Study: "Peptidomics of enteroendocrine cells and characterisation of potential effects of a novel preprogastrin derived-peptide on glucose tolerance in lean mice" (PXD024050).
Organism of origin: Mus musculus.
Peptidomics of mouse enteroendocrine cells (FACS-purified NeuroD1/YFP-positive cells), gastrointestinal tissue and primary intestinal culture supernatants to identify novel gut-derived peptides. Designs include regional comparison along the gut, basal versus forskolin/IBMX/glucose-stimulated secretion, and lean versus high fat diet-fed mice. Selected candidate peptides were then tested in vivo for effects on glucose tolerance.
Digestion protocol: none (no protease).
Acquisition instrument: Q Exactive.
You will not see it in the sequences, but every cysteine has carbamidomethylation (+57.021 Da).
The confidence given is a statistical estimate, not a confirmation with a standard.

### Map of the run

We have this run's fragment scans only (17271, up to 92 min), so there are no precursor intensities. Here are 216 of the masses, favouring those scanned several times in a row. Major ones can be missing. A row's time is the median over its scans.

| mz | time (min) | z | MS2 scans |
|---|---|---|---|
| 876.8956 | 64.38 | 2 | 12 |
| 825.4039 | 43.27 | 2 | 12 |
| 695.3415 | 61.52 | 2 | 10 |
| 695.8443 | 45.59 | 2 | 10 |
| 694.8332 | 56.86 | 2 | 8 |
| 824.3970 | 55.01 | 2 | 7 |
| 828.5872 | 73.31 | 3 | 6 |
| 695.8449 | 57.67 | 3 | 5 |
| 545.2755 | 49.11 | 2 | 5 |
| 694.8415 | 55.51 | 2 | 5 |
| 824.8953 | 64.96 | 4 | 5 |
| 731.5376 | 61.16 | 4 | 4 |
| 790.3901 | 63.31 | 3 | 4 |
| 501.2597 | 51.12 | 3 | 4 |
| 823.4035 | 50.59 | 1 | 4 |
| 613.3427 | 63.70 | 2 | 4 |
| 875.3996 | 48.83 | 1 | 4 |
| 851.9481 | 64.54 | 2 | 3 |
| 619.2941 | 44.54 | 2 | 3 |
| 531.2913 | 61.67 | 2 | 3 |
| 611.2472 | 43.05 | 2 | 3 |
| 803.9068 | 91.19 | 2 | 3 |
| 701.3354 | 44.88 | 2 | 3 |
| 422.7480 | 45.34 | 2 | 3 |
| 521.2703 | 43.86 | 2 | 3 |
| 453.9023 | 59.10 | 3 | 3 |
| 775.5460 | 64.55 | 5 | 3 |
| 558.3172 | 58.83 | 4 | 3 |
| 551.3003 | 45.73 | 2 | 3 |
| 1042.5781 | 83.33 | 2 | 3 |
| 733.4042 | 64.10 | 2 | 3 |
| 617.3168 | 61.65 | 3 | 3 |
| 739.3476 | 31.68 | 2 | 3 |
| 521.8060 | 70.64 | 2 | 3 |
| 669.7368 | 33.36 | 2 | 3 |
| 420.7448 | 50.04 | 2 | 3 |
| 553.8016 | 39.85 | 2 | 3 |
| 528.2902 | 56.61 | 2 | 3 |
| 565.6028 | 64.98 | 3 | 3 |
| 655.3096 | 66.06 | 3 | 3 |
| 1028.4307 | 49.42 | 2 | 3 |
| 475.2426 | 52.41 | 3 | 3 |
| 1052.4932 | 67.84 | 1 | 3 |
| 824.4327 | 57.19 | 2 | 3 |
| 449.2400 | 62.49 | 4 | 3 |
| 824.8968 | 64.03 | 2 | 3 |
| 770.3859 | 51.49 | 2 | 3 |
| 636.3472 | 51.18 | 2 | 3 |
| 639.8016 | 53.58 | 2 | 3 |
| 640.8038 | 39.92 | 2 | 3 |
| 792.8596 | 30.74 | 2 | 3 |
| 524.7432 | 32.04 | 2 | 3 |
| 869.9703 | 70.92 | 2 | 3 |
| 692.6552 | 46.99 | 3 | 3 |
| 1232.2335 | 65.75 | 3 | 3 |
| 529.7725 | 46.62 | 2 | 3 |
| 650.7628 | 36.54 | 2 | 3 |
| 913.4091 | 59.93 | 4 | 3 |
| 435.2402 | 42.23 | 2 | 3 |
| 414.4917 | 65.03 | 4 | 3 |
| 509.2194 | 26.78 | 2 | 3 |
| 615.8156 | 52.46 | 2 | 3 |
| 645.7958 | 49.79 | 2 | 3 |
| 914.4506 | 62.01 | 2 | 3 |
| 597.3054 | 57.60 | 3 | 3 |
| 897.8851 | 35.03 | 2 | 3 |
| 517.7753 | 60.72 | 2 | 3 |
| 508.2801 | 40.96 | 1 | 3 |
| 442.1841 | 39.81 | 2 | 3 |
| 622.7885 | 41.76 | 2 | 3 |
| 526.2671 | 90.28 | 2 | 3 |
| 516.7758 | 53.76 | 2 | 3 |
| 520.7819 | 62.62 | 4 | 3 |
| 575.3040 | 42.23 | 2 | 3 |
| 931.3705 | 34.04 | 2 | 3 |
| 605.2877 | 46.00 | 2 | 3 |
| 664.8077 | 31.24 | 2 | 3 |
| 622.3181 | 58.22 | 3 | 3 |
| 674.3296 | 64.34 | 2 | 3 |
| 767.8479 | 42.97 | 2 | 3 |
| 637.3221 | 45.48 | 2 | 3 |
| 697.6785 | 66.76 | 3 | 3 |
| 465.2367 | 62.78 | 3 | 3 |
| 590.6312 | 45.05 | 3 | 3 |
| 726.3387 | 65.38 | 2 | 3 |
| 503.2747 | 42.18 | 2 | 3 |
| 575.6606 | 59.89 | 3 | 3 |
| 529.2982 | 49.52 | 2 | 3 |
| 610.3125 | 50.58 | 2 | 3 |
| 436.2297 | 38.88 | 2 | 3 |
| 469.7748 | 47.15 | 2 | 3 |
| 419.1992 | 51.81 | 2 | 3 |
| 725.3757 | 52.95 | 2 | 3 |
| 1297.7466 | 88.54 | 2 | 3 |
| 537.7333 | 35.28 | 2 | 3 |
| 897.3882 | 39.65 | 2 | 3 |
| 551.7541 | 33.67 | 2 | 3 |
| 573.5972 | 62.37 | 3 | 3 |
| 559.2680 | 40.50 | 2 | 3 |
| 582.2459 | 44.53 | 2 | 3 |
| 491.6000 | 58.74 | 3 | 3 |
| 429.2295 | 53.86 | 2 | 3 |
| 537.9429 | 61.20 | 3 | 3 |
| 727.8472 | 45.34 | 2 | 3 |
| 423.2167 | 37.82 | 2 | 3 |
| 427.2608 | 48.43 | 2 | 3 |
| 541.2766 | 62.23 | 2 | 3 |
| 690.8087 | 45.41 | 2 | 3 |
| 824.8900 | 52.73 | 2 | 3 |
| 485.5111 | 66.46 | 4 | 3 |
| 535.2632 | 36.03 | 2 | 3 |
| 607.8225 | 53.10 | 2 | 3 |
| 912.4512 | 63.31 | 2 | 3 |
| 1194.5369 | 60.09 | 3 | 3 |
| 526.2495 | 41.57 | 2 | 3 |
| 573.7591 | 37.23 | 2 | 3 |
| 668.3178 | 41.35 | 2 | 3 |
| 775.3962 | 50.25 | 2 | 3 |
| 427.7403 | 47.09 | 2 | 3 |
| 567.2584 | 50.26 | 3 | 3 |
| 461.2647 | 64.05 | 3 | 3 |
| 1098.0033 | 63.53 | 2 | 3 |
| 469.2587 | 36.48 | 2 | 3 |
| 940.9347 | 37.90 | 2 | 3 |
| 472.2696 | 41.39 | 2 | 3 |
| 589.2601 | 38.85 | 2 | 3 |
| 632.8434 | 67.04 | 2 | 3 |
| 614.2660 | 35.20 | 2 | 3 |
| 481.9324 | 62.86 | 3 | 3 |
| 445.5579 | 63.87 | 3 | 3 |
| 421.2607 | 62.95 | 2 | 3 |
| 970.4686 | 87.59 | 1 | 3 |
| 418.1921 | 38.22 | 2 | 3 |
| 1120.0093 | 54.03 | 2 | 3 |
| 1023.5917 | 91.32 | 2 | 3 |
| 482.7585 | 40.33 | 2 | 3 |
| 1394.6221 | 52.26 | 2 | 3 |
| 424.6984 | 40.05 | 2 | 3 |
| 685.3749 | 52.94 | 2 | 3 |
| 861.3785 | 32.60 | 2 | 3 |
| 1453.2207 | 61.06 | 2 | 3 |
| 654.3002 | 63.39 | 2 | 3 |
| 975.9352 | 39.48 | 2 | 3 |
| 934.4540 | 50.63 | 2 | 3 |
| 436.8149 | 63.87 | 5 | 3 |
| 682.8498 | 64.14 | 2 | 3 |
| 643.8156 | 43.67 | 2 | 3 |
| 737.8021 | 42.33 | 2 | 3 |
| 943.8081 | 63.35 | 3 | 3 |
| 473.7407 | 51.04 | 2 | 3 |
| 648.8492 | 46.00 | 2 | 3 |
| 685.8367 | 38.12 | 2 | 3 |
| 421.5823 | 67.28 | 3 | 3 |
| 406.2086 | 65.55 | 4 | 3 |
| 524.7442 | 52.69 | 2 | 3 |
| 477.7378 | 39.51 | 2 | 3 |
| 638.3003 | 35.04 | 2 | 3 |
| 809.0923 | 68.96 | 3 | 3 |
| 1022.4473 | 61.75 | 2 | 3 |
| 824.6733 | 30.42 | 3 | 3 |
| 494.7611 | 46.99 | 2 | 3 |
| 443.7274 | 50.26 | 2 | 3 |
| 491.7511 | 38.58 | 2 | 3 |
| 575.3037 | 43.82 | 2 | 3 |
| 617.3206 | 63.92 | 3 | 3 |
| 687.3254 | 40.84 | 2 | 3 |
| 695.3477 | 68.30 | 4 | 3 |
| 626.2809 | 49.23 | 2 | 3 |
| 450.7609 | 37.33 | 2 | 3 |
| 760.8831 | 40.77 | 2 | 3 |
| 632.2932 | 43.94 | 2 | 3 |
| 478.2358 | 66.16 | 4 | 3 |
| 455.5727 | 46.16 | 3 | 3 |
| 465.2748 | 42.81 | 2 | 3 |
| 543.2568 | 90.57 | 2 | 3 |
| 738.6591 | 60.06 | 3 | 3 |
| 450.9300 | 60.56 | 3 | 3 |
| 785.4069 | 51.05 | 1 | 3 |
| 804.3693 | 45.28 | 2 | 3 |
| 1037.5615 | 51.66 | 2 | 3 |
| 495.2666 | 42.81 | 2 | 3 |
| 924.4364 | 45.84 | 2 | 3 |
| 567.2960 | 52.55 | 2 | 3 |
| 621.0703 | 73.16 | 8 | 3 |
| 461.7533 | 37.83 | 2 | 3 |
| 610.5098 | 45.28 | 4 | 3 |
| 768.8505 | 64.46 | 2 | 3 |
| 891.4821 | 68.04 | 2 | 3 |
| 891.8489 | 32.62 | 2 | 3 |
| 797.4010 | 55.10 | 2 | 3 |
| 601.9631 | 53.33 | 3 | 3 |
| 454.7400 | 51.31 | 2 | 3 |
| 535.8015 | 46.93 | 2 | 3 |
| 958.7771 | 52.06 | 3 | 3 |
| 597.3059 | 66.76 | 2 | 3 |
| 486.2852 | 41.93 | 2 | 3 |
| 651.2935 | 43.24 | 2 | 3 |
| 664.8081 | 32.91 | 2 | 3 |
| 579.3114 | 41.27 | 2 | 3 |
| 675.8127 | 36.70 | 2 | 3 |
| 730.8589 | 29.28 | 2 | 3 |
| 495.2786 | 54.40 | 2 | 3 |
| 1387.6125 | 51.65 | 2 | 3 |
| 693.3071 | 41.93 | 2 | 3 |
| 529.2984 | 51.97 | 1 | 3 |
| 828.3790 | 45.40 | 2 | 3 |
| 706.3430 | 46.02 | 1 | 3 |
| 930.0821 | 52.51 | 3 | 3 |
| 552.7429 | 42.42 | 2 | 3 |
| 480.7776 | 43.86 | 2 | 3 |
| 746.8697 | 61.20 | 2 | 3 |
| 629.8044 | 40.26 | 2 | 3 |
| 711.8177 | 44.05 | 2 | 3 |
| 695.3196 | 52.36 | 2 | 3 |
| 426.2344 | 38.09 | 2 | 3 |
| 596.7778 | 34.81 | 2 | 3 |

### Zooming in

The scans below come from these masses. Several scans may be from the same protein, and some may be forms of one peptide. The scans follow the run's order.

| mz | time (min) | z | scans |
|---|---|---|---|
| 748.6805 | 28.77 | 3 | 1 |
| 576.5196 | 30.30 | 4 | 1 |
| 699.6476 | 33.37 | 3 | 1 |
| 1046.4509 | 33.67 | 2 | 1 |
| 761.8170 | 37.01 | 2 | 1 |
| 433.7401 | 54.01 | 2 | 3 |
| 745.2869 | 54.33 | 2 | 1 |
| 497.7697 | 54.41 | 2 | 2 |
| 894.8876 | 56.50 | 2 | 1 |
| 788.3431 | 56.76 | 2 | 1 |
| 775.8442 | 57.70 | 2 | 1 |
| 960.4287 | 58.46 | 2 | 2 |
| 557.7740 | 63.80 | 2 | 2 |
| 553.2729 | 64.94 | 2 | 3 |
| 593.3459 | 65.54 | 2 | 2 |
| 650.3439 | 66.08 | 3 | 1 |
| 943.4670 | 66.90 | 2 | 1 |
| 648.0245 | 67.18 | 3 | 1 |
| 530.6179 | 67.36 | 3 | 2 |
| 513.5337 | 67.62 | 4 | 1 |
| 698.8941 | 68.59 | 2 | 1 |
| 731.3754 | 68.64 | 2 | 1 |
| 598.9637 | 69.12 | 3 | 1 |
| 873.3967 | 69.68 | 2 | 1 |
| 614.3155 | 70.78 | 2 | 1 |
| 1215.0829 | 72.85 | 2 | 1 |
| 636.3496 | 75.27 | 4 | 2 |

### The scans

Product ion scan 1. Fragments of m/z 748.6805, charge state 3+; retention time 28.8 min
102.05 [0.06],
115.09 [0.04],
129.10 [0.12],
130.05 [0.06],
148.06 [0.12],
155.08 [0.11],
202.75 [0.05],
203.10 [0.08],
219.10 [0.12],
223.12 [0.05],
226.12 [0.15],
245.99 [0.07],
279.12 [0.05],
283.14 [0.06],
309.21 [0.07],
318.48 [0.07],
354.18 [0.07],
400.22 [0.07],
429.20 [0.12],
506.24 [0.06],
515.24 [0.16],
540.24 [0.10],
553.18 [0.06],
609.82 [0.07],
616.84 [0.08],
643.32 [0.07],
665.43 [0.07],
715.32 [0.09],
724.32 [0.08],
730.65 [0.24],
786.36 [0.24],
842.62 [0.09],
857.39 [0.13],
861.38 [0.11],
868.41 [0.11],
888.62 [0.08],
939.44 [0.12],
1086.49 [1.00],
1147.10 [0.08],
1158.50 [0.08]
Assignments: 148.06 [y1]; 219.10 [y2]; 861.38 [y9]; 1086.49 [y12]; 400.22 [b4]; 515.24 [b5]; 715.32 [b7]; 786.36 [b8]; 857.39 [b9]; 429.20 [b9²⁺]; 1158.50 [b12]; 130.05 [y1-H2O]; 506.24 [b11-H2O²⁺]; 115.09 [a2]; 155.08 [int(PG)]; 226.12 [int(PGA)]; 354.18 [int(PGAGA)]; 102.05 [immonium E]
Peptide matches:
* AAEKDEAAAATEPGAGAADKEAAE (90%)

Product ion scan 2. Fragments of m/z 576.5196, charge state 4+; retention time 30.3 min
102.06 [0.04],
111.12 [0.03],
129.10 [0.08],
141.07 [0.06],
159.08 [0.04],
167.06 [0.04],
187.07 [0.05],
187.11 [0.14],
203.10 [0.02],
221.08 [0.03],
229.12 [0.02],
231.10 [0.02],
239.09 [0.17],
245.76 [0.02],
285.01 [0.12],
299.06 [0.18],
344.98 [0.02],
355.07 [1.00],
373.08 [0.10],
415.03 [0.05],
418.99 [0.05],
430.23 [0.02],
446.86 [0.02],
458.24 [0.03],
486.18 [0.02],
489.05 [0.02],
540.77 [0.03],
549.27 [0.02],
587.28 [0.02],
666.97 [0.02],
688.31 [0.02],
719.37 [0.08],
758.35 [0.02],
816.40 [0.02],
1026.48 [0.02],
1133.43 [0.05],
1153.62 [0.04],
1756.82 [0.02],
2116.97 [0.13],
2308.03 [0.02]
Assignments: 187.11 [y3²⁺]; 430.23 [y4]; 688.31 [y6]; 816.40 [y7]; 458.24 [y8²⁺]; 587.28 [y10²⁺]; 758.35 [y13²⁺]; 2116.97 [y18]; 187.07 [b2]; 159.08 [a2]; 102.06 [immonium E]
Peptide matches:
* ADTENKENEVEEVKEEGPKE (90%)

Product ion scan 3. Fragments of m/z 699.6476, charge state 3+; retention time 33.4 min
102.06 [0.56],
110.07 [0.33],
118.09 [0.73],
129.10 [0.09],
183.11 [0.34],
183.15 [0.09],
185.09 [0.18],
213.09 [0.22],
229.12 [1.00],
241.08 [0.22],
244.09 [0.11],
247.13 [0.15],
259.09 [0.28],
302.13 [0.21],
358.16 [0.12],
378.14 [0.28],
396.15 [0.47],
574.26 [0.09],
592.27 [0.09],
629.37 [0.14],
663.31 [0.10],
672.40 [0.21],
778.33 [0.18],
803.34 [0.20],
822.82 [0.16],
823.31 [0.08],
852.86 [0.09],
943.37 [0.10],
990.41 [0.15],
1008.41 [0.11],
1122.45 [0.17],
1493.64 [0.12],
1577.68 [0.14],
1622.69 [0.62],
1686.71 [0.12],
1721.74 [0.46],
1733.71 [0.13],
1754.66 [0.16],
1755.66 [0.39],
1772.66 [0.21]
Assignments: 118.09 [y1]; 247.13 [y2]; 259.09 [b2]; 396.15 [b3]; 592.27 [b5]; 663.31 [b6]; 778.33 [b7]; 1008.41 [b9]; 1122.45 [b10]; 1493.64 [b13]; 1622.69 [b14]; 1721.74 [b15]; 229.12 [y2-H2O]; 358.16 [y3-H2O]; 241.08 [b2-H2O]; 378.14 [b3-H2O]; 574.26 [b5-H2O]; 990.41 [b9-H2O]; 803.34 [b14-NH3²⁺]; 852.86 [b15-NH3²⁺]; 102.06 [a1]; 244.09 [int(EN)]; 110.07 [immonium H]
Peptide matches:
* EEHPVADTENKENEVEEV (99%)

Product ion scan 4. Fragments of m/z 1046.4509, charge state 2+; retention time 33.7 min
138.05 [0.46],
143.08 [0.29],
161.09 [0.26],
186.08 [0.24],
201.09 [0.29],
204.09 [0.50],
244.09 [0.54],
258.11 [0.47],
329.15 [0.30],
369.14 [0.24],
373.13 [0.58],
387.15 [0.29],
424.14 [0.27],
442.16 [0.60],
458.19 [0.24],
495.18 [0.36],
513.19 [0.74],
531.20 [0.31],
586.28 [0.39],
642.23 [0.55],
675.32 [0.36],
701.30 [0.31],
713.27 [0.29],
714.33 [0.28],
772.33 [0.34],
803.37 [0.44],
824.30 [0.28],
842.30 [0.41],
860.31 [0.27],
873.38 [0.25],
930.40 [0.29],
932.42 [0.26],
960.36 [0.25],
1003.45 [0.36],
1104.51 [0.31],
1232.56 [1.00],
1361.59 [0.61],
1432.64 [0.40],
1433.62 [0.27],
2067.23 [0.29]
Assignments: 161.09 [y2]; 675.32 [y7]; 803.37 [y9]; 932.42 [y10]; 1003.45 [y11]; 1104.51 [y12]; 1232.56 [y14]; 1361.59 [y15]; 1432.64 [y16]; 531.20 [b6]; 860.31 [b9]; 143.08 [y2-H2O]; 772.33 [y17-H2O²⁺]; 442.16 [b5-H2O]; 513.19 [b6-H2O]; 642.23 [b7-H2O]; 713.27 [b8-H2O]; 842.30 [b9-H2O]; 201.09 [int(AE)]; 244.09 [int(GEG)]; 258.11 [int(EGA)]; 387.15 [int(EGAE)]
Peptide matches:
* ESGEGAEAEGATAEGAKDEAAAA (90%)

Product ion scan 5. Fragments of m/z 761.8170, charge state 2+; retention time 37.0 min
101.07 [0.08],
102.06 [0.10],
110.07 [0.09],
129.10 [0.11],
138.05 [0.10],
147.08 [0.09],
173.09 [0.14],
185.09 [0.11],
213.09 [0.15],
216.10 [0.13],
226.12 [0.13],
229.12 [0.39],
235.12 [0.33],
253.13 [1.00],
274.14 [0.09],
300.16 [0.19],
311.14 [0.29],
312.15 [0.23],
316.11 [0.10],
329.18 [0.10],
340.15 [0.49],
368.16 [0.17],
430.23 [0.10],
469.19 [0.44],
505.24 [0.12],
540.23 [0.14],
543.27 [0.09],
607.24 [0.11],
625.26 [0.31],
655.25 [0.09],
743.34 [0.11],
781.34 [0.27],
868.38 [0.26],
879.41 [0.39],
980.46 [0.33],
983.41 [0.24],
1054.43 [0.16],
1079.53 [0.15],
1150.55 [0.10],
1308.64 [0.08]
Assignments: 253.13 [y2]; 368.16 [y3]; 625.26 [y5]; 781.34 [y7]; 868.38 [y8]; 983.41 [y9]; 1054.43 [y10]; 340.15 [b3]; 469.19 [b4]; 540.23 [b5]; 655.25 [b6]; 235.12 [y2-H2O]; 607.24 [y5-H2O]; 213.09 [a2]; 312.15 [a3]; 229.12 [int(EV)]; 300.16 [int(VEA)]; 316.11 [int(EAD)]; 101.07 [immonium Q]; 102.06 [immonium E]; 110.07 [immonium H]
Peptide matches:
* [Gln->pyro-Glu]-QEVEADSGVEQDPH (99%)

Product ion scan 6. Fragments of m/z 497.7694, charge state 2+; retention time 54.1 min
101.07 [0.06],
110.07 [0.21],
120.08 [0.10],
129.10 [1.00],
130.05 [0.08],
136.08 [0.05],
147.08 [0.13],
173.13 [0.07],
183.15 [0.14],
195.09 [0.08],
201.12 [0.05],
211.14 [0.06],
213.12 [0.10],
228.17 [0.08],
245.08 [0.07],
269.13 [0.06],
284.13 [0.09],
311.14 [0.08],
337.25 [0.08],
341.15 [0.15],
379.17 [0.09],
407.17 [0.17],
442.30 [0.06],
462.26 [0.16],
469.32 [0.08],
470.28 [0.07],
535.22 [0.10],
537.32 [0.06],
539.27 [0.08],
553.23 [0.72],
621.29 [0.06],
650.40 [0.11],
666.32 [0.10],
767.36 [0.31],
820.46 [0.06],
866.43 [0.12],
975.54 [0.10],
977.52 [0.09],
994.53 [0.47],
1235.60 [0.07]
Assignments: 147.08 [y1]; 284.13 [y2]; 341.15 [y3]; 553.23 [y5]; 666.32 [y6]; 767.36 [y7]; 866.43 [y8]; 228.17 [b2]; 442.30 [b4]; 130.05 [y1-NH3]; 535.22 [y5-H2O]; 211.14 [b2-NH3]; 994.53 [p]; 407.17 [int(PDGH)]; 110.07 [immonium H]
Peptide matches:
* KVTLPDGHQ (99%)

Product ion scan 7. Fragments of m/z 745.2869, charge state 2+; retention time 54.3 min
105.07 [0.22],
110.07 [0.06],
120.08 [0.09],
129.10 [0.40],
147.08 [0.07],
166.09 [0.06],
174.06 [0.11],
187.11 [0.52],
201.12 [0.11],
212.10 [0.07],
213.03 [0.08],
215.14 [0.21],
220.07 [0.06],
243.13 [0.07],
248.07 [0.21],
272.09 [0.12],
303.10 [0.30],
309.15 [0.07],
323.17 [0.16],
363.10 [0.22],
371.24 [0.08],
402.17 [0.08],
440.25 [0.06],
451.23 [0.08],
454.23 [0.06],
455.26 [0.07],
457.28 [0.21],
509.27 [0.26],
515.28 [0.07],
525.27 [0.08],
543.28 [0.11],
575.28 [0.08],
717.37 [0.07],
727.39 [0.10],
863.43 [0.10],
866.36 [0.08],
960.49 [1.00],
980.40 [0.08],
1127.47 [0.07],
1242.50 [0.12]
Assignments: 166.09 [y1]; 866.36 [y8]; 980.40 [y9]; 1127.47 [y10]; 1242.50 [y11]; 248.07 [b2]; 363.10 [b3]; 220.07 [a2]; 110.07 [immonium H]; 120.08 [immonium F]
Peptide matches:
* SCDFNSNSHSSTF (90%)

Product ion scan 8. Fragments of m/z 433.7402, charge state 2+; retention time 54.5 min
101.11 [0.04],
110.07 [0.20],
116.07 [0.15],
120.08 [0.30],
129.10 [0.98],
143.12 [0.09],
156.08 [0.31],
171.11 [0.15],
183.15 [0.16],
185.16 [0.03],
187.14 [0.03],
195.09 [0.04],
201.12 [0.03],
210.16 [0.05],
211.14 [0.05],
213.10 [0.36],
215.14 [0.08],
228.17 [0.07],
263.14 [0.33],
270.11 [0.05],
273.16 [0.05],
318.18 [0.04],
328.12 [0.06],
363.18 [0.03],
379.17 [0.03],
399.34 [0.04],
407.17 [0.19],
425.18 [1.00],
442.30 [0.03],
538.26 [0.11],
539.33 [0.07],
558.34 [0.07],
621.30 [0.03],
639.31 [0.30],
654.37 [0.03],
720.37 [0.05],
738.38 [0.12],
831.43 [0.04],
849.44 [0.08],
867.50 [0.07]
Compared with scan 6, the neutral mass is about 128.06 Da lighter. Recurring here: that scan's b2 and b4. Moved by the same mass: scan 6's y2 to 156.08 (y1 here), y3 to 213.10 (y2 here), y5 to 425.18 (y4 here), y6 to 538.26 (y5 here), y7 to 639.31 (y6 here).
Assignments: 156.08 [y1]; 213.10 [y2]; 328.12 [y3]; 425.18 [y4]; 538.26 [y5]; 639.31 [y6]; 738.38 [y7]; 228.17 [b2]; 442.30 [b4]; 195.09 [y2-H2O]; 407.17 [y4-H2O]; 621.30 [y6-H2O]; 720.37 [y7-H2O]; 210.16 [b2-H2O]; 211.14 [b2-NH3]; 101.11 [a1]; 187.14 [int(TL-CO)]; 201.12 [int(VT)]; 215.14 [int(TL)]; 270.11 [int(PDG)]; 110.07 [immonium H]
Peptide matches:
* KVTLPDGH (99%)

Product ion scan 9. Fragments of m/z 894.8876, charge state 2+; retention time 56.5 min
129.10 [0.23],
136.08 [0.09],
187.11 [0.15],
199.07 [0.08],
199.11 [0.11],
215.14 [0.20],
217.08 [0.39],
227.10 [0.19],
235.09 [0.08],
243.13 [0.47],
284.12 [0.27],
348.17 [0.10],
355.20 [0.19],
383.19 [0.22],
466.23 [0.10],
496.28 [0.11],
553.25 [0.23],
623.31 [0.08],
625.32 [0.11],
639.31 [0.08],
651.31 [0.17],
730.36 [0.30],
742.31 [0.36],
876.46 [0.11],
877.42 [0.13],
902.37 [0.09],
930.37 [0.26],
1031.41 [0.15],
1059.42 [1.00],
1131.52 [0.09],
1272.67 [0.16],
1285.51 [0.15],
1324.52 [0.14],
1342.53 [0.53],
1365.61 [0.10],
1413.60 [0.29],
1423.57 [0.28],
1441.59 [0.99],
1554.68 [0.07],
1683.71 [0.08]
Assignments: 235.09 [y2]; 348.17 [y3]; 730.36 [y7]; 742.31 [b7]; 930.37 [b9]; 1059.42 [b10]; 1285.51 [b12]; 1342.53 [b13]; 1441.59 [b14]; 1554.68 [b15]; 1683.71 [b16]; 217.08 [y2-H2O]; 1324.52 [b13-H2O]; 1423.57 [b14-H2O]; 902.37 [a9]; 1031.41 [a10]; 1413.60 [a14]; 199.11 [int(EP-CO)]; 215.14 [int(IE-CO)]; 227.10 [int(EP)]; 243.13 [int(IE)]; 284.12 [int(PEG)]; 383.19 [int(PEGV)]; 625.32 [int(PEGVIE)]
Peptide matches:
* SRDNGPDGMEPEGVIES (99%)

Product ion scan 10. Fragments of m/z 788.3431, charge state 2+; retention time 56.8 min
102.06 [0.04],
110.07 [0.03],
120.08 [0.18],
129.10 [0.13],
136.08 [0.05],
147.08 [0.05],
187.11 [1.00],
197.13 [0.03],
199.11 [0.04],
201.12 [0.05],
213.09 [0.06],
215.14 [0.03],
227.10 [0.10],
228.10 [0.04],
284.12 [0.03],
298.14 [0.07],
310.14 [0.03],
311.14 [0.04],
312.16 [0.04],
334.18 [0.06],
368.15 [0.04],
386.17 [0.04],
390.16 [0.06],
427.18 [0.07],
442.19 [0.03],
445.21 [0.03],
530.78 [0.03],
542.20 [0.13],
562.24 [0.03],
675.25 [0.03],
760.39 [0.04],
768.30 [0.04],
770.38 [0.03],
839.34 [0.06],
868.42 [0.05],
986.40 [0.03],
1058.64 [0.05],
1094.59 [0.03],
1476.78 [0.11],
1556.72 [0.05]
Assignments: 187.11 [y2]; 334.18 [y3]; 228.10 [b3-H2O]; 386.17 [b5-H2O]; 147.08 [a2]; 199.11 [int(PE-CO)]; 213.09 [int(PD)]; 227.10 [int(PE)]; 284.12 [int(APD)]; 298.14 [int(PEA)]; 312.16 [int(PDV)]; 427.18 [int(PDVD)]; 445.21 [int(PEAF)]; 102.06 [immonium E]; 120.08 [immonium F]
Peptide matches:
* SSASAPDVDDPEAFPA (60%)

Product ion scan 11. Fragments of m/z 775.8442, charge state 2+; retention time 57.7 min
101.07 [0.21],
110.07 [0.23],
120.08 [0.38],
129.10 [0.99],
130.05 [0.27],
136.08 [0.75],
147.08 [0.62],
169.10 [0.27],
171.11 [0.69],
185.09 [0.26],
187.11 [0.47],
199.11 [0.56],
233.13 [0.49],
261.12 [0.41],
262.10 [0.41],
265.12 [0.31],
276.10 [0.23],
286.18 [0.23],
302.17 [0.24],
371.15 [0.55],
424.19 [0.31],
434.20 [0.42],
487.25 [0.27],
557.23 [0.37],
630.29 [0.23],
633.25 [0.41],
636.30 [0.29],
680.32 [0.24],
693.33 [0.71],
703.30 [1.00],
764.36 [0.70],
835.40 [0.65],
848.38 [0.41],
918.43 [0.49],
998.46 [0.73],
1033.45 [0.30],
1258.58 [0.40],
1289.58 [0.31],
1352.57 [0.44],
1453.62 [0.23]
Assignments: 147.08 [y1]; 262.10 [y2]; 703.30 [y6]; 918.43 [y8]; 1033.45 [y9]; 1352.57 [y12]; 1453.62 [y13]; 199.11 [b2]; 371.15 [b4]; 633.25 [b6]; 848.38 [b8]; 1289.58 [b12]; 130.05 [y1-NH3]; 171.11 [a2]; 185.09 [int(PS)]; 557.23 [int(PSWAD)]; 101.07 [immonium Q]; 120.08 [immonium F]
Peptide matches:
* PTGDFDSKPSWADQ (99%)

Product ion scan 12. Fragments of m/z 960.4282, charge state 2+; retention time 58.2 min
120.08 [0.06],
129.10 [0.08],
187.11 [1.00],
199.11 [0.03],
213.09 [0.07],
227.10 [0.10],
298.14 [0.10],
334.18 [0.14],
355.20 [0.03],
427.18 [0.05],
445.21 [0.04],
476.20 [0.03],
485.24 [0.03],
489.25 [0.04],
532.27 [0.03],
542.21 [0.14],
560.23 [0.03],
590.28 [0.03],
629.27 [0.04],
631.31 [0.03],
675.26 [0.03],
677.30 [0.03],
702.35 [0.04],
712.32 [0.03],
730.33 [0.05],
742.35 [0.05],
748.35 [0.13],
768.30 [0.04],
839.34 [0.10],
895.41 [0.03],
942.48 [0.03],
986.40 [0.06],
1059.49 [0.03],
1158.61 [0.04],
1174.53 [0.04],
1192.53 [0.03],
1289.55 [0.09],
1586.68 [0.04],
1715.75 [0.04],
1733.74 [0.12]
Assignments: 187.11 [y2]; 334.18 [y3]; 631.31 [y6]; 590.28 [b6]; 677.30 [b7]; 748.35 [b8]; 1059.49 [b11]; 1174.53 [b12]; 1289.55 [b13]; 1586.68 [b16]; 1733.74 [b17]; 730.33 [b8-H2O]; 1715.75 [b17-H2O]; 199.11 [int(PE-CO)]; 213.09 [int(PD)]; 227.10 [int(PE)]; 298.14 [int(PEA)]; 427.18 [int(PDVD)]; 445.21 [int(PEAF)]; 542.21 [int(PDVDD)]; 120.08 [immonium F]
Peptide matches:
* TDKSSASAPDVDDPEAFPA (90%)

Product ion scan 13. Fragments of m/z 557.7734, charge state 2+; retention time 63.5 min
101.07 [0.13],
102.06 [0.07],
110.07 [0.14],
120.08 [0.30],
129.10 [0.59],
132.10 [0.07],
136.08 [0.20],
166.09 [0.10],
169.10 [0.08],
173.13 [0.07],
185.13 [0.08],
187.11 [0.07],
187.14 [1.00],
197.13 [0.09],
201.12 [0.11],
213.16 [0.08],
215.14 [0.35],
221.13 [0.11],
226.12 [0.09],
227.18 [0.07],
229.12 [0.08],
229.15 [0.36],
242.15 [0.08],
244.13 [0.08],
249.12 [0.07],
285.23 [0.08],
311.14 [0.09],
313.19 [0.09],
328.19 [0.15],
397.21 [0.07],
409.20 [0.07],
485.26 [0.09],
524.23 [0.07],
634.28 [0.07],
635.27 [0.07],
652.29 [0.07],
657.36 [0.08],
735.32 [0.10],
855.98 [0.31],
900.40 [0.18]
Assignments: 166.09 [y1]; 409.20 [y3]; 524.23 [y4]; 652.29 [y5]; 900.40 [y7]; 215.14 [b2]; 634.28 [y5-H2O]; 635.27 [y5-NH3]; 197.13 [b2-H2O]; 187.14 [a2]; 120.08 [immonium F]
Peptide matches:
* TITFQDKDF (99%)

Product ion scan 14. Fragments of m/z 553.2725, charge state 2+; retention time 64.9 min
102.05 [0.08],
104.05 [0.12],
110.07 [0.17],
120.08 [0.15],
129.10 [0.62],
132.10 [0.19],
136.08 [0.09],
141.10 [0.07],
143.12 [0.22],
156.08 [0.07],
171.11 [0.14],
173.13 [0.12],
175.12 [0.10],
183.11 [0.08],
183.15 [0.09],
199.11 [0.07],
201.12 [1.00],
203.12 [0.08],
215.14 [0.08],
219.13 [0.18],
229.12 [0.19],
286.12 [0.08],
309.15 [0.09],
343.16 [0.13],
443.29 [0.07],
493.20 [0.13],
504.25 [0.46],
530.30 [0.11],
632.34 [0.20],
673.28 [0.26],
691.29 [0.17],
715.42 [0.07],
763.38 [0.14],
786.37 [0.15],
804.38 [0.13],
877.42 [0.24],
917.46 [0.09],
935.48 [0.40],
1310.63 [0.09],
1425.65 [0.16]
Assignments: 132.10 [y1]; 219.13 [y2]; 504.25 [y5]; 632.34 [y6]; 763.38 [y7]; 877.42 [y8]; 229.12 [b2]; 343.16 [b3]; 201.12 [a2]; 286.12 [int(PGM)]; 104.05 [immonium M]
Peptide matches:
* DLNMKPGMSL (99%)

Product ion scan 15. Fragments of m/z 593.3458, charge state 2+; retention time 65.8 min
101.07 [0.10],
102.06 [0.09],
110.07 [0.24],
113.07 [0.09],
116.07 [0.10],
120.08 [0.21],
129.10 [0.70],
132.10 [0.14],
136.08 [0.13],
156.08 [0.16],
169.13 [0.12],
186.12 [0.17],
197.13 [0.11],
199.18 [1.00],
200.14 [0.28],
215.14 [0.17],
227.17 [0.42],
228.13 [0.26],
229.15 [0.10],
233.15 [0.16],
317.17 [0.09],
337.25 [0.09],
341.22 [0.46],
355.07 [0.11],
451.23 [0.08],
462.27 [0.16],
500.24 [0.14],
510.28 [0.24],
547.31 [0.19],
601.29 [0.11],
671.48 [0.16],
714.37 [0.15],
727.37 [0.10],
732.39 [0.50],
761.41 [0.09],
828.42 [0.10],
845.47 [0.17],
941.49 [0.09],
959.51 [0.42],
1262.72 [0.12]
Assignments: 132.10 [y1]; 233.15 [y2]; 547.31 [y5]; 732.39 [y7]; 845.47 [y8]; 959.51 [y9]; 227.17 [b2]; 341.22 [b3]; 215.14 [y2-H2O]; 714.37 [y7-H2O]; 941.49 [y9-H2O]; 199.18 [a2]; 186.12 [int(GK)]; 200.14 [int(IN-CO)]; 228.13 [int(IN)]; 102.06 [immonium E]
Peptide matches:
* LINLGQGKETL (99%)

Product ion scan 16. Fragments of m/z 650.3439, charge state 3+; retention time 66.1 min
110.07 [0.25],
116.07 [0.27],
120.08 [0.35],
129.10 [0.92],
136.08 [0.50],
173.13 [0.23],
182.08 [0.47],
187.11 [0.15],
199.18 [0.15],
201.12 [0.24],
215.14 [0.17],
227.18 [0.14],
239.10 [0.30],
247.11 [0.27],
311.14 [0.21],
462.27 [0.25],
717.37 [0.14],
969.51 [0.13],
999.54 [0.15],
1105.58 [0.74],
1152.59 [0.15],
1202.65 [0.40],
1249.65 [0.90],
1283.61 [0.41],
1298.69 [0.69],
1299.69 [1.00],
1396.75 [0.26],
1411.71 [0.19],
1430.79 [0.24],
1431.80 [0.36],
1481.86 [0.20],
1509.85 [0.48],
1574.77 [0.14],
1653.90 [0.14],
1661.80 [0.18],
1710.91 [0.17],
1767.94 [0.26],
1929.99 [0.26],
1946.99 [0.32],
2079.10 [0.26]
Assignments: 182.08 [y1]; 239.10 [y2]; 1105.58 [b10]; 1202.65 [b11]; 1299.69 [b12]; 1396.75 [b13]; 1509.85 [b14]; 1653.90 [b16]; 1710.91 [b17]; 1767.94 [b18]; 136.08 [immonium Y]
Peptide matches:
* KEEPPSLRPAPPPISGGGY (90%)

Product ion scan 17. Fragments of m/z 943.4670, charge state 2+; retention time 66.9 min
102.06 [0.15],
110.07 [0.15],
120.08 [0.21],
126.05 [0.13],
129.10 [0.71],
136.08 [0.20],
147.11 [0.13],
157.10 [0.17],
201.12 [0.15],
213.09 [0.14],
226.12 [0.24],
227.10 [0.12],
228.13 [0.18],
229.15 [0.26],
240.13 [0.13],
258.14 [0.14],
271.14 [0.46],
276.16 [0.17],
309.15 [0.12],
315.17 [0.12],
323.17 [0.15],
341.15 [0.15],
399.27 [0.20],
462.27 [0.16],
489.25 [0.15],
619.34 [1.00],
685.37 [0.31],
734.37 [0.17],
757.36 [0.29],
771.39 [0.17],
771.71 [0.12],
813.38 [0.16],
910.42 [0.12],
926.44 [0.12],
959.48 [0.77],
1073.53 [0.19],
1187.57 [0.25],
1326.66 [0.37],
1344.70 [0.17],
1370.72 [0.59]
Assignments: 147.11 [y1]; 276.16 [y2]; 619.34 [y5]; 734.37 [y6]; 959.48 [y8]; 1073.53 [y9]; 1187.57 [y10]; 157.10 [b2]; 271.14 [b3]; 258.14 [y2-H2O]; 910.42 [b9-NH3]; 129.10 [a2]; 201.12 [int(SL)]; 213.09 [int(DP)]; 226.12 [int(PQ)]; 228.13 [int(NI)]; 315.17 [int(SLN)]; 341.15 [int(PQD)]; 102.06 [immonium E]; 120.08 [immonium F]
Peptide matches:
* GVNIDSLNNPQDPFVEK (99%)

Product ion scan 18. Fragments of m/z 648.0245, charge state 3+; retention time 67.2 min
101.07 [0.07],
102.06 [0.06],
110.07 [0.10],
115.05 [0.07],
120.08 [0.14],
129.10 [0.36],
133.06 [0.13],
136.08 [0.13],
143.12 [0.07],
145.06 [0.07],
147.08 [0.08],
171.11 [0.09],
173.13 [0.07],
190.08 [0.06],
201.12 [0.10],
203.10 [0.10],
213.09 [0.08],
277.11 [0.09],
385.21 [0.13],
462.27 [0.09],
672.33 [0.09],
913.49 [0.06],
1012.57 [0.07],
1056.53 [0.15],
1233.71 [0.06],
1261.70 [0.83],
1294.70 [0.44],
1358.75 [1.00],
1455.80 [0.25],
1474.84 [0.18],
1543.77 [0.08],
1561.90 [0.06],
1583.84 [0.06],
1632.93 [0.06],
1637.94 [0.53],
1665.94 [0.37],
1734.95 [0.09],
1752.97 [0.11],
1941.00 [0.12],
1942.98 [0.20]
Assignments: 133.06 [y2]; 190.08 [y3]; 277.11 [y4]; 1261.70 [b11]; 1358.75 [b12]; 1455.80 [b13]; 1665.94 [b15]; 1752.97 [b16]; 115.05 [y2-H2O]; 1734.95 [b16-H2O]; 1233.71 [a11]; 1637.94 [a15]; 145.06 [int(SG)]; 173.13 [int(SL-CO)]; 201.12 [int(SL)]; 102.06 [immonium E]
Peptide matches:
* RKEEPPSLRPAPPPISGGG (90%)

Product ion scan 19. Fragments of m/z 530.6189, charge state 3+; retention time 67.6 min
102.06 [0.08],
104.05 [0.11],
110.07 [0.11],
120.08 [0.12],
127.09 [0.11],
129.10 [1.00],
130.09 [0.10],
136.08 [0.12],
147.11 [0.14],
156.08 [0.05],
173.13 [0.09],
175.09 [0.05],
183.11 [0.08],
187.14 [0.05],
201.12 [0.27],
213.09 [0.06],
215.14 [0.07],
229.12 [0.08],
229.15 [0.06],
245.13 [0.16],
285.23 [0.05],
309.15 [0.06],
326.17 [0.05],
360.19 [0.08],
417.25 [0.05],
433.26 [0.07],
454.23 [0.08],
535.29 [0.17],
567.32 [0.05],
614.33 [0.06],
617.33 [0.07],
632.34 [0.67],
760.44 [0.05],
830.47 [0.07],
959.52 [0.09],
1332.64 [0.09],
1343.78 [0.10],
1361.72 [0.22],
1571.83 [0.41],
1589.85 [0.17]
Assignments: 147.11 [y1]; 535.29 [y5]; 632.34 [y6]; 760.44 [y7]; 1361.72 [y12]; 229.12 [b2]; 129.10 [y1-H2O]; 130.09 [y1-NH3]; 614.33 [y6-H2O]; 454.23 [b4-H2O]; 102.06 [a1]; 201.12 [a2]; 104.05 [immonium M]
Peptide matches:
* EVKDLNMKPGMSLK (90%)

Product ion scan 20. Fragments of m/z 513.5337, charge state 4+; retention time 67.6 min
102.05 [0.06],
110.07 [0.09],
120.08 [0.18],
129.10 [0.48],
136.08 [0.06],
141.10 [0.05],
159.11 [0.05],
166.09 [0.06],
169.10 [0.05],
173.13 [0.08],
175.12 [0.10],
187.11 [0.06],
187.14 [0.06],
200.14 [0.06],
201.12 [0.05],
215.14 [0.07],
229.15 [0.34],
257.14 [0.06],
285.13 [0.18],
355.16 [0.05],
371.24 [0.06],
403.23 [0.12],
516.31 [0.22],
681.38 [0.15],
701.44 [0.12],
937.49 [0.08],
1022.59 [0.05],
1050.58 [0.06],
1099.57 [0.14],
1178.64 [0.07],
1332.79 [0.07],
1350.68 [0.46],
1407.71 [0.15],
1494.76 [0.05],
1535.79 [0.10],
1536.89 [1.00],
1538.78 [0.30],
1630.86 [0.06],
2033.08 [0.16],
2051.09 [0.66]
Assignments: 175.12 [y1]; 403.23 [y3]; 516.31 [y4]; 701.44 [y6]; 681.38 [b6]; 937.49 [b8]; 1050.58 [b9]; 1178.64 [b10]; 1350.68 [b12]; 1407.71 [b13]; 1535.79 [b14]; 1630.86 [b15-H2O]; 129.10 [a2]
Peptide matches:
* VGRRPDQQLQGDGKLIDR (99%)

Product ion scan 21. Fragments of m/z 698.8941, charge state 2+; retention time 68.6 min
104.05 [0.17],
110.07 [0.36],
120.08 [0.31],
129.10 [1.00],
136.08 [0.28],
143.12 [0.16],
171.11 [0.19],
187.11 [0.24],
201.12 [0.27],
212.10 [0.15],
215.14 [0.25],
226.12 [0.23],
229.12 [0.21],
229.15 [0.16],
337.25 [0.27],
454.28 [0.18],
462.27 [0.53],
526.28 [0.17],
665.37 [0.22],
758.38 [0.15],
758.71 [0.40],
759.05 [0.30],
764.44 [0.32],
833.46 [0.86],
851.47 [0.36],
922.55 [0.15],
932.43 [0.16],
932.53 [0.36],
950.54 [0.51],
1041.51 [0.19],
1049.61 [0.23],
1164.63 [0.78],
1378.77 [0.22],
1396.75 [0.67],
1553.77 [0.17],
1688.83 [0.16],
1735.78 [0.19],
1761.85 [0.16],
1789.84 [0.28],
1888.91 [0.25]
Assignments: 454.28 [b4]; 665.37 [b6]; 764.44 [b7]; 851.47 [b8]; 950.54 [b9]; 1049.61 [b10]; 1164.63 [b11]; 215.14 [y2-H2O]; 833.46 [b8-H2O]; 932.53 [b9-H2O]; 922.55 [a9]
Peptide matches:
* RVPTPNVSVVDLT (99%)

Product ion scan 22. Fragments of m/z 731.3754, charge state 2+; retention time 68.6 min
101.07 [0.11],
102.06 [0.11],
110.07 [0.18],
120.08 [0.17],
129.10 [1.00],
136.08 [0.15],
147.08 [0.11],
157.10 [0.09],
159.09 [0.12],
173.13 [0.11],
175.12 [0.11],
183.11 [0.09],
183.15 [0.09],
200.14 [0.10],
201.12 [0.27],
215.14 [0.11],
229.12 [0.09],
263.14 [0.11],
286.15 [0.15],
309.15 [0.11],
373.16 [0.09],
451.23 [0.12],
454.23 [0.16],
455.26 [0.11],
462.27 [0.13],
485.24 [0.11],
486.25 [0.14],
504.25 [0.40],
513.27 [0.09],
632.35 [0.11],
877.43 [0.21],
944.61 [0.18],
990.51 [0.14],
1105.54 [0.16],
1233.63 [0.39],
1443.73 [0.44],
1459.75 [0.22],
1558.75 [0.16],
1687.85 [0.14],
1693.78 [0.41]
Against scan 19, the neutral mass is about 128.10 Da lighter. The peaks in common include that scan's b2. Shifted by that mass: that scan's y6 to 504.25 (y5 here), y7 to 632.35 (y6 here), y12 to 1233.63 (y11 here).
Assignments: 504.25 [y5]; 632.35 [y6]; 877.43 [y8]; 990.51 [y9]; 1105.54 [y10]; 1233.63 [y11]; 229.12 [b2]; 454.23 [b4-H2O]; 102.06 [a1]; 201.12 [a2]
Peptide matches:
* EVKDLNMKPGMSL (99%)

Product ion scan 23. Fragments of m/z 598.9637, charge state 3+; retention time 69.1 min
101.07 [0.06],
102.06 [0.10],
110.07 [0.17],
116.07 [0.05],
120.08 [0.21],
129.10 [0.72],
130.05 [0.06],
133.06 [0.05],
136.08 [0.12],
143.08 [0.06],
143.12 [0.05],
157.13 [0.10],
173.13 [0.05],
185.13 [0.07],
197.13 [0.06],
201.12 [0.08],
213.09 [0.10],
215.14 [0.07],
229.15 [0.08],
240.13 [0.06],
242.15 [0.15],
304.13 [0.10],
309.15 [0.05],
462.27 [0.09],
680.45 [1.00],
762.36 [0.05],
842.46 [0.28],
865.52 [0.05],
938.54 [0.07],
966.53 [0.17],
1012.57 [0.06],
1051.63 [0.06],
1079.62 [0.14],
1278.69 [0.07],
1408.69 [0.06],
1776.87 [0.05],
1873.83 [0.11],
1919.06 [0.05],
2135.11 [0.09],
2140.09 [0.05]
Assignments: 304.13 [y3]; 1408.69 [y12]; 130.05 [b1]; 762.36 [b6]; 102.06 [a1]; 120.08 [immonium F]
Peptide matches:
* [Acetyl]-SEKFEVKDLNMKPGM (90%)

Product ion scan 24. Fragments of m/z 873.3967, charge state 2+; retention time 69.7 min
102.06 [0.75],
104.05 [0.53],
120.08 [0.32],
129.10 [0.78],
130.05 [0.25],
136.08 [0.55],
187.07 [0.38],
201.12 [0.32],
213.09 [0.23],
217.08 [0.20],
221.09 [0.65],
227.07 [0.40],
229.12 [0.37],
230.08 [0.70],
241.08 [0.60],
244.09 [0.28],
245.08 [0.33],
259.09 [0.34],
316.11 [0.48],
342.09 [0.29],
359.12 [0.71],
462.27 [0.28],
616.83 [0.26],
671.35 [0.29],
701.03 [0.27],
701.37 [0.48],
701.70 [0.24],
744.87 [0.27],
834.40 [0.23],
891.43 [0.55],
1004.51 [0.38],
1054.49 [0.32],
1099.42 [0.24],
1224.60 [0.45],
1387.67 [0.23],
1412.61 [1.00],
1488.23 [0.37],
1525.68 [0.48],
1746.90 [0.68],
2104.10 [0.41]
Assignments: 221.09 [y2]; 1004.51 [y9]; 1224.60 [y11]; 1387.67 [y12]; 230.08 [b2]; 359.12 [b3]; 1412.61 [b12]; 1525.68 [b13]; 342.09 [b3-NH3]; 102.06 [immonium E]; 104.05 [immonium M]; 136.08 [immonium Y]
Peptide matches:
* DNEYGYSNRVVDLMA (90%)

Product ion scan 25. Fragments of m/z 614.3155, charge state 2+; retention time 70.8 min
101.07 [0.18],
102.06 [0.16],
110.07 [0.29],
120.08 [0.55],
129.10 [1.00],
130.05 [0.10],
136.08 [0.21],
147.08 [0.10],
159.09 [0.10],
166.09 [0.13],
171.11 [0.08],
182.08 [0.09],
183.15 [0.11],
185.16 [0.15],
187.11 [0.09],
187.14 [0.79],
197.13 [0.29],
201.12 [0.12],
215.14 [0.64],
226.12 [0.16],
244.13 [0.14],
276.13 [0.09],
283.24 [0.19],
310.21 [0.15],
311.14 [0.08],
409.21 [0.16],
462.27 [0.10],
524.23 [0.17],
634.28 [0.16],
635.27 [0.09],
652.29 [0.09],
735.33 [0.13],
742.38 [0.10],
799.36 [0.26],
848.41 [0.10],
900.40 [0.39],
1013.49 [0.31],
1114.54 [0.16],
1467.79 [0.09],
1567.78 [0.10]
Relative to scan 13, the neutral mass is about 113.08 Da heavier. Shared peaks include that scan's y1, y3, y4, y5 and y7.
Assignments: 166.09 [y1]; 409.21 [y3]; 524.23 [y4]; 652.29 [y5]; 799.36 [y6]; 900.40 [y7]; 1013.49 [y8]; 1114.54 [y9]; 215.14 [b2]; 634.28 [y5-H2O]; 635.27 [y5-NH3]; 197.13 [b2-H2O]; 310.21 [b3-H2O]; 187.14 [a2]; 244.13 [int(DK)]; 276.13 [int(FQ)]; 101.07 [immonium Q]; 120.08 [immonium F]
Peptide matches:
* ITITFQDKDF (99%)

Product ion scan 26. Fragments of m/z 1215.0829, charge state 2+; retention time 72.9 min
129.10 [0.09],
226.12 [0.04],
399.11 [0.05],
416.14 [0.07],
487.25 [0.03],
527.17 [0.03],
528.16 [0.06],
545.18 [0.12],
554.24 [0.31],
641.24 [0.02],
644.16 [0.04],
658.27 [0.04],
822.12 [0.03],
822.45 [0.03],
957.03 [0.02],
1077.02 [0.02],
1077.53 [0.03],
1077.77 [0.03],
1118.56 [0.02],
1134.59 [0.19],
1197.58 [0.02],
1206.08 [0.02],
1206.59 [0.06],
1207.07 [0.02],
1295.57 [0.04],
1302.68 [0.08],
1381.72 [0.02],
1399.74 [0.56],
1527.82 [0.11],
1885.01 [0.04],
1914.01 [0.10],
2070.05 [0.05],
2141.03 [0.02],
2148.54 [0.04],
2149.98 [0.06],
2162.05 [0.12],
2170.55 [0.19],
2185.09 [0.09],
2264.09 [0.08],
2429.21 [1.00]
Assignments: 1134.59 [y10]; 1302.68 [y12]; 1399.74 [y13]; 1527.82 [y14]; 2185.09 [y20]; 416.14 [b4]; 545.18 [b5]; 658.27 [b6]; 1295.57 [b12]; 2264.09 [b21]; 1381.72 [y13-H2O]; 399.11 [b4-NH3]; 527.17 [b5-H2O]; 528.16 [b5-NH3]; 641.24 [b6-NH3]; 1206.08 [p-H2O²⁺]; 1206.59 [p-H2O²⁺+i]
Peptide matches:
* [Acetyl]-SDNGELEDKPPAPPVRMSSTIF (90%)

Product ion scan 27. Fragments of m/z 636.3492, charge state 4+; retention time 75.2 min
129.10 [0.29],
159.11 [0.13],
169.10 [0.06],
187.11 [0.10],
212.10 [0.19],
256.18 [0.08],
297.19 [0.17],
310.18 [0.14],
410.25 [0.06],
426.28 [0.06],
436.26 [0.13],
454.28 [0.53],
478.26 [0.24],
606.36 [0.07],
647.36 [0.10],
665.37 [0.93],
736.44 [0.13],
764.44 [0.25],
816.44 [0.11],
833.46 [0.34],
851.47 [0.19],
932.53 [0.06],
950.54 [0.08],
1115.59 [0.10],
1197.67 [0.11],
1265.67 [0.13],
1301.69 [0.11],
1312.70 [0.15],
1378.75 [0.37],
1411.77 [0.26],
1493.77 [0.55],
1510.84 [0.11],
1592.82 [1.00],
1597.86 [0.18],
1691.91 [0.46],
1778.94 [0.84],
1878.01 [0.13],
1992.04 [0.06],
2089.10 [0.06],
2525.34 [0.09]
Relative to scan 21, this peptide measures about 1145.59 Da heavier. Recurring here: that scan's b4, b6, b7, b8 and b9.
Assignments: 310.18 [y2]; 478.26 [y4]; 606.36 [y5]; 1265.67 [y10]; 1493.77 [y12]; 1691.91 [y14]; 1778.94 [y15]; 1878.01 [y16]; 1992.04 [y17]; 2089.10 [y18]; 256.18 [b2]; 454.28 [b4]; 665.37 [b6]; 764.44 [b7]; 851.47 [b8]; 950.54 [b9]; 1378.75 [b13]; 436.26 [b4-H2O]; 647.36 [b6-H2O]; 833.46 [b8-H2O]; 932.53 [b9-H2O]; 426.28 [a4]; 736.44 [a7]; 159.11 [int(VS-CO)]; 169.10 [int(PA)]; 187.11 [int(VS)]; 212.10 [int(PN)]; 297.19 [int(KPA)]
Peptide matches:
* RVPTPNVSVVDLTCRLEKPAKY (99%)

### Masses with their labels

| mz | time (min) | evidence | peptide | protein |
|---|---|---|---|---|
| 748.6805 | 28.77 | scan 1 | AAEKDEAAAATEPGAGAADKEAAE | Marcks |
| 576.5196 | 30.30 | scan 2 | ADTENKENEVEEVKEEGPKE | Serbp1 |
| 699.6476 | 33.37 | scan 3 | EEHPVADTENKENEVEEV | Serbp1 |
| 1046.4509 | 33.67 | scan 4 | ESGEGAEAEGATAEGAKDEAAAA | Marcks |
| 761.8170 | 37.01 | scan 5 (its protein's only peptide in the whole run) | [Gln->pyro-Glu]-QEVEADSGVEQDPH | Txndc5 (rests on one peptide) |
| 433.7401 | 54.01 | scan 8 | KVTLPDGH | Lgals2 |
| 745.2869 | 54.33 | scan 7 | SCDFNSNSHSSTF | Gapdh |
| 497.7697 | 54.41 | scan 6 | KVTLPDGHQ | Lgals2 |
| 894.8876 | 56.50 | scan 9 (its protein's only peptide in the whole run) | SRDNGPDGMEPEGVIES | Eif4a1 (rests on one peptide) |
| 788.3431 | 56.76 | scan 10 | SSASAPDVDDPEAFPA (uncertain) | Serbp1, if the peptide is right |
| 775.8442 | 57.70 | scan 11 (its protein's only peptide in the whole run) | PTGDFDSKPSWADQ | Eif3g (rests on one peptide) |
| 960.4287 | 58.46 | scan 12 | TDKSSASAPDVDDPEAFPA | Serbp1 |
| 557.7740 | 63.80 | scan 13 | TITFQDKDF | Lgals2 |
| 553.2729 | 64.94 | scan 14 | DLNMKPGMSL | Lgals2 |
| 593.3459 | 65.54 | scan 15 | LINLGQGKETL | Lgals2 |
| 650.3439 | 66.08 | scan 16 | KEEPPSLRPAPPPISGGGY | Fgb |
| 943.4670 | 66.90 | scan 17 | GVNIDSLNNPQDPFVEK | Cyp3a13 |
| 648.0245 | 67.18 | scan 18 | RKEEPPSLRPAPPPISGGG | Fgb |
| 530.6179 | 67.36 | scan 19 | EVKDLNMKPGMSLK | Lgals2 |
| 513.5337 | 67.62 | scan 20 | VGRRPDQQLQGDGKLIDR | Serbp1 |
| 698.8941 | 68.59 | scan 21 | RVPTPNVSVVDLT | Gapdh (or a close relative) |
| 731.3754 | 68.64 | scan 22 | EVKDLNMKPGMSL | Lgals2 |
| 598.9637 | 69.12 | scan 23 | [Acetyl]-SEKFEVKDLNMKPGM | Lgals2 |
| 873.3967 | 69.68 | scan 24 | DNEYGYSNRVVDLMA | Gapdh |
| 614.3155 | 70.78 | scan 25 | ITITFQDKDF | Lgals2 |
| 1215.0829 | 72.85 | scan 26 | [Acetyl]-SDNGELEDKPPAPPVRMSSTIF | Pak2 |
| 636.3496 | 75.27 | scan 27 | RVPTPNVSVVDLTCRLEKPAKY | Gapdh |

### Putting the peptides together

- Scans 1 and 4: 2 peptides of Myristoylated alanine-rich C-kinase substrate (Marcks, P26645). These scans cover residues 82-105 and 170-192 of its 309 residues.
- Scans 2, 3, 12 and 20: 4 peptides of SERPINE1 mRNA-binding protein 1 (Serbp1, Q9CY58). These scans cover residues 109-126, 262-286 and 387-405 of its 407 residues. Scan 10 may belong here too.
- Scans 6, 8, 13, 14, 15, 19, 22, 23 and 25: 9 peptides of Galectin-2 (Lgals2, Q9CQW5). These scans cover residues 2-19, 32-42 and 84-102 of its 130 residues.
- Scans 7, 21, 24 and 27: 4 peptides of Glyceraldehyde-3-phosphate dehydrogenase (Gapdh, P16858). These scans cover residues 232-253, 281-293 and 313-327 of its 333 residues. 1 of the peptides could also come from a close relative.
- Scans 16 and 18: 2 peptides of Fibrinogen beta chain (Fgb, Q8K0E8). These scans cover residues 42-61 of its 481 residues.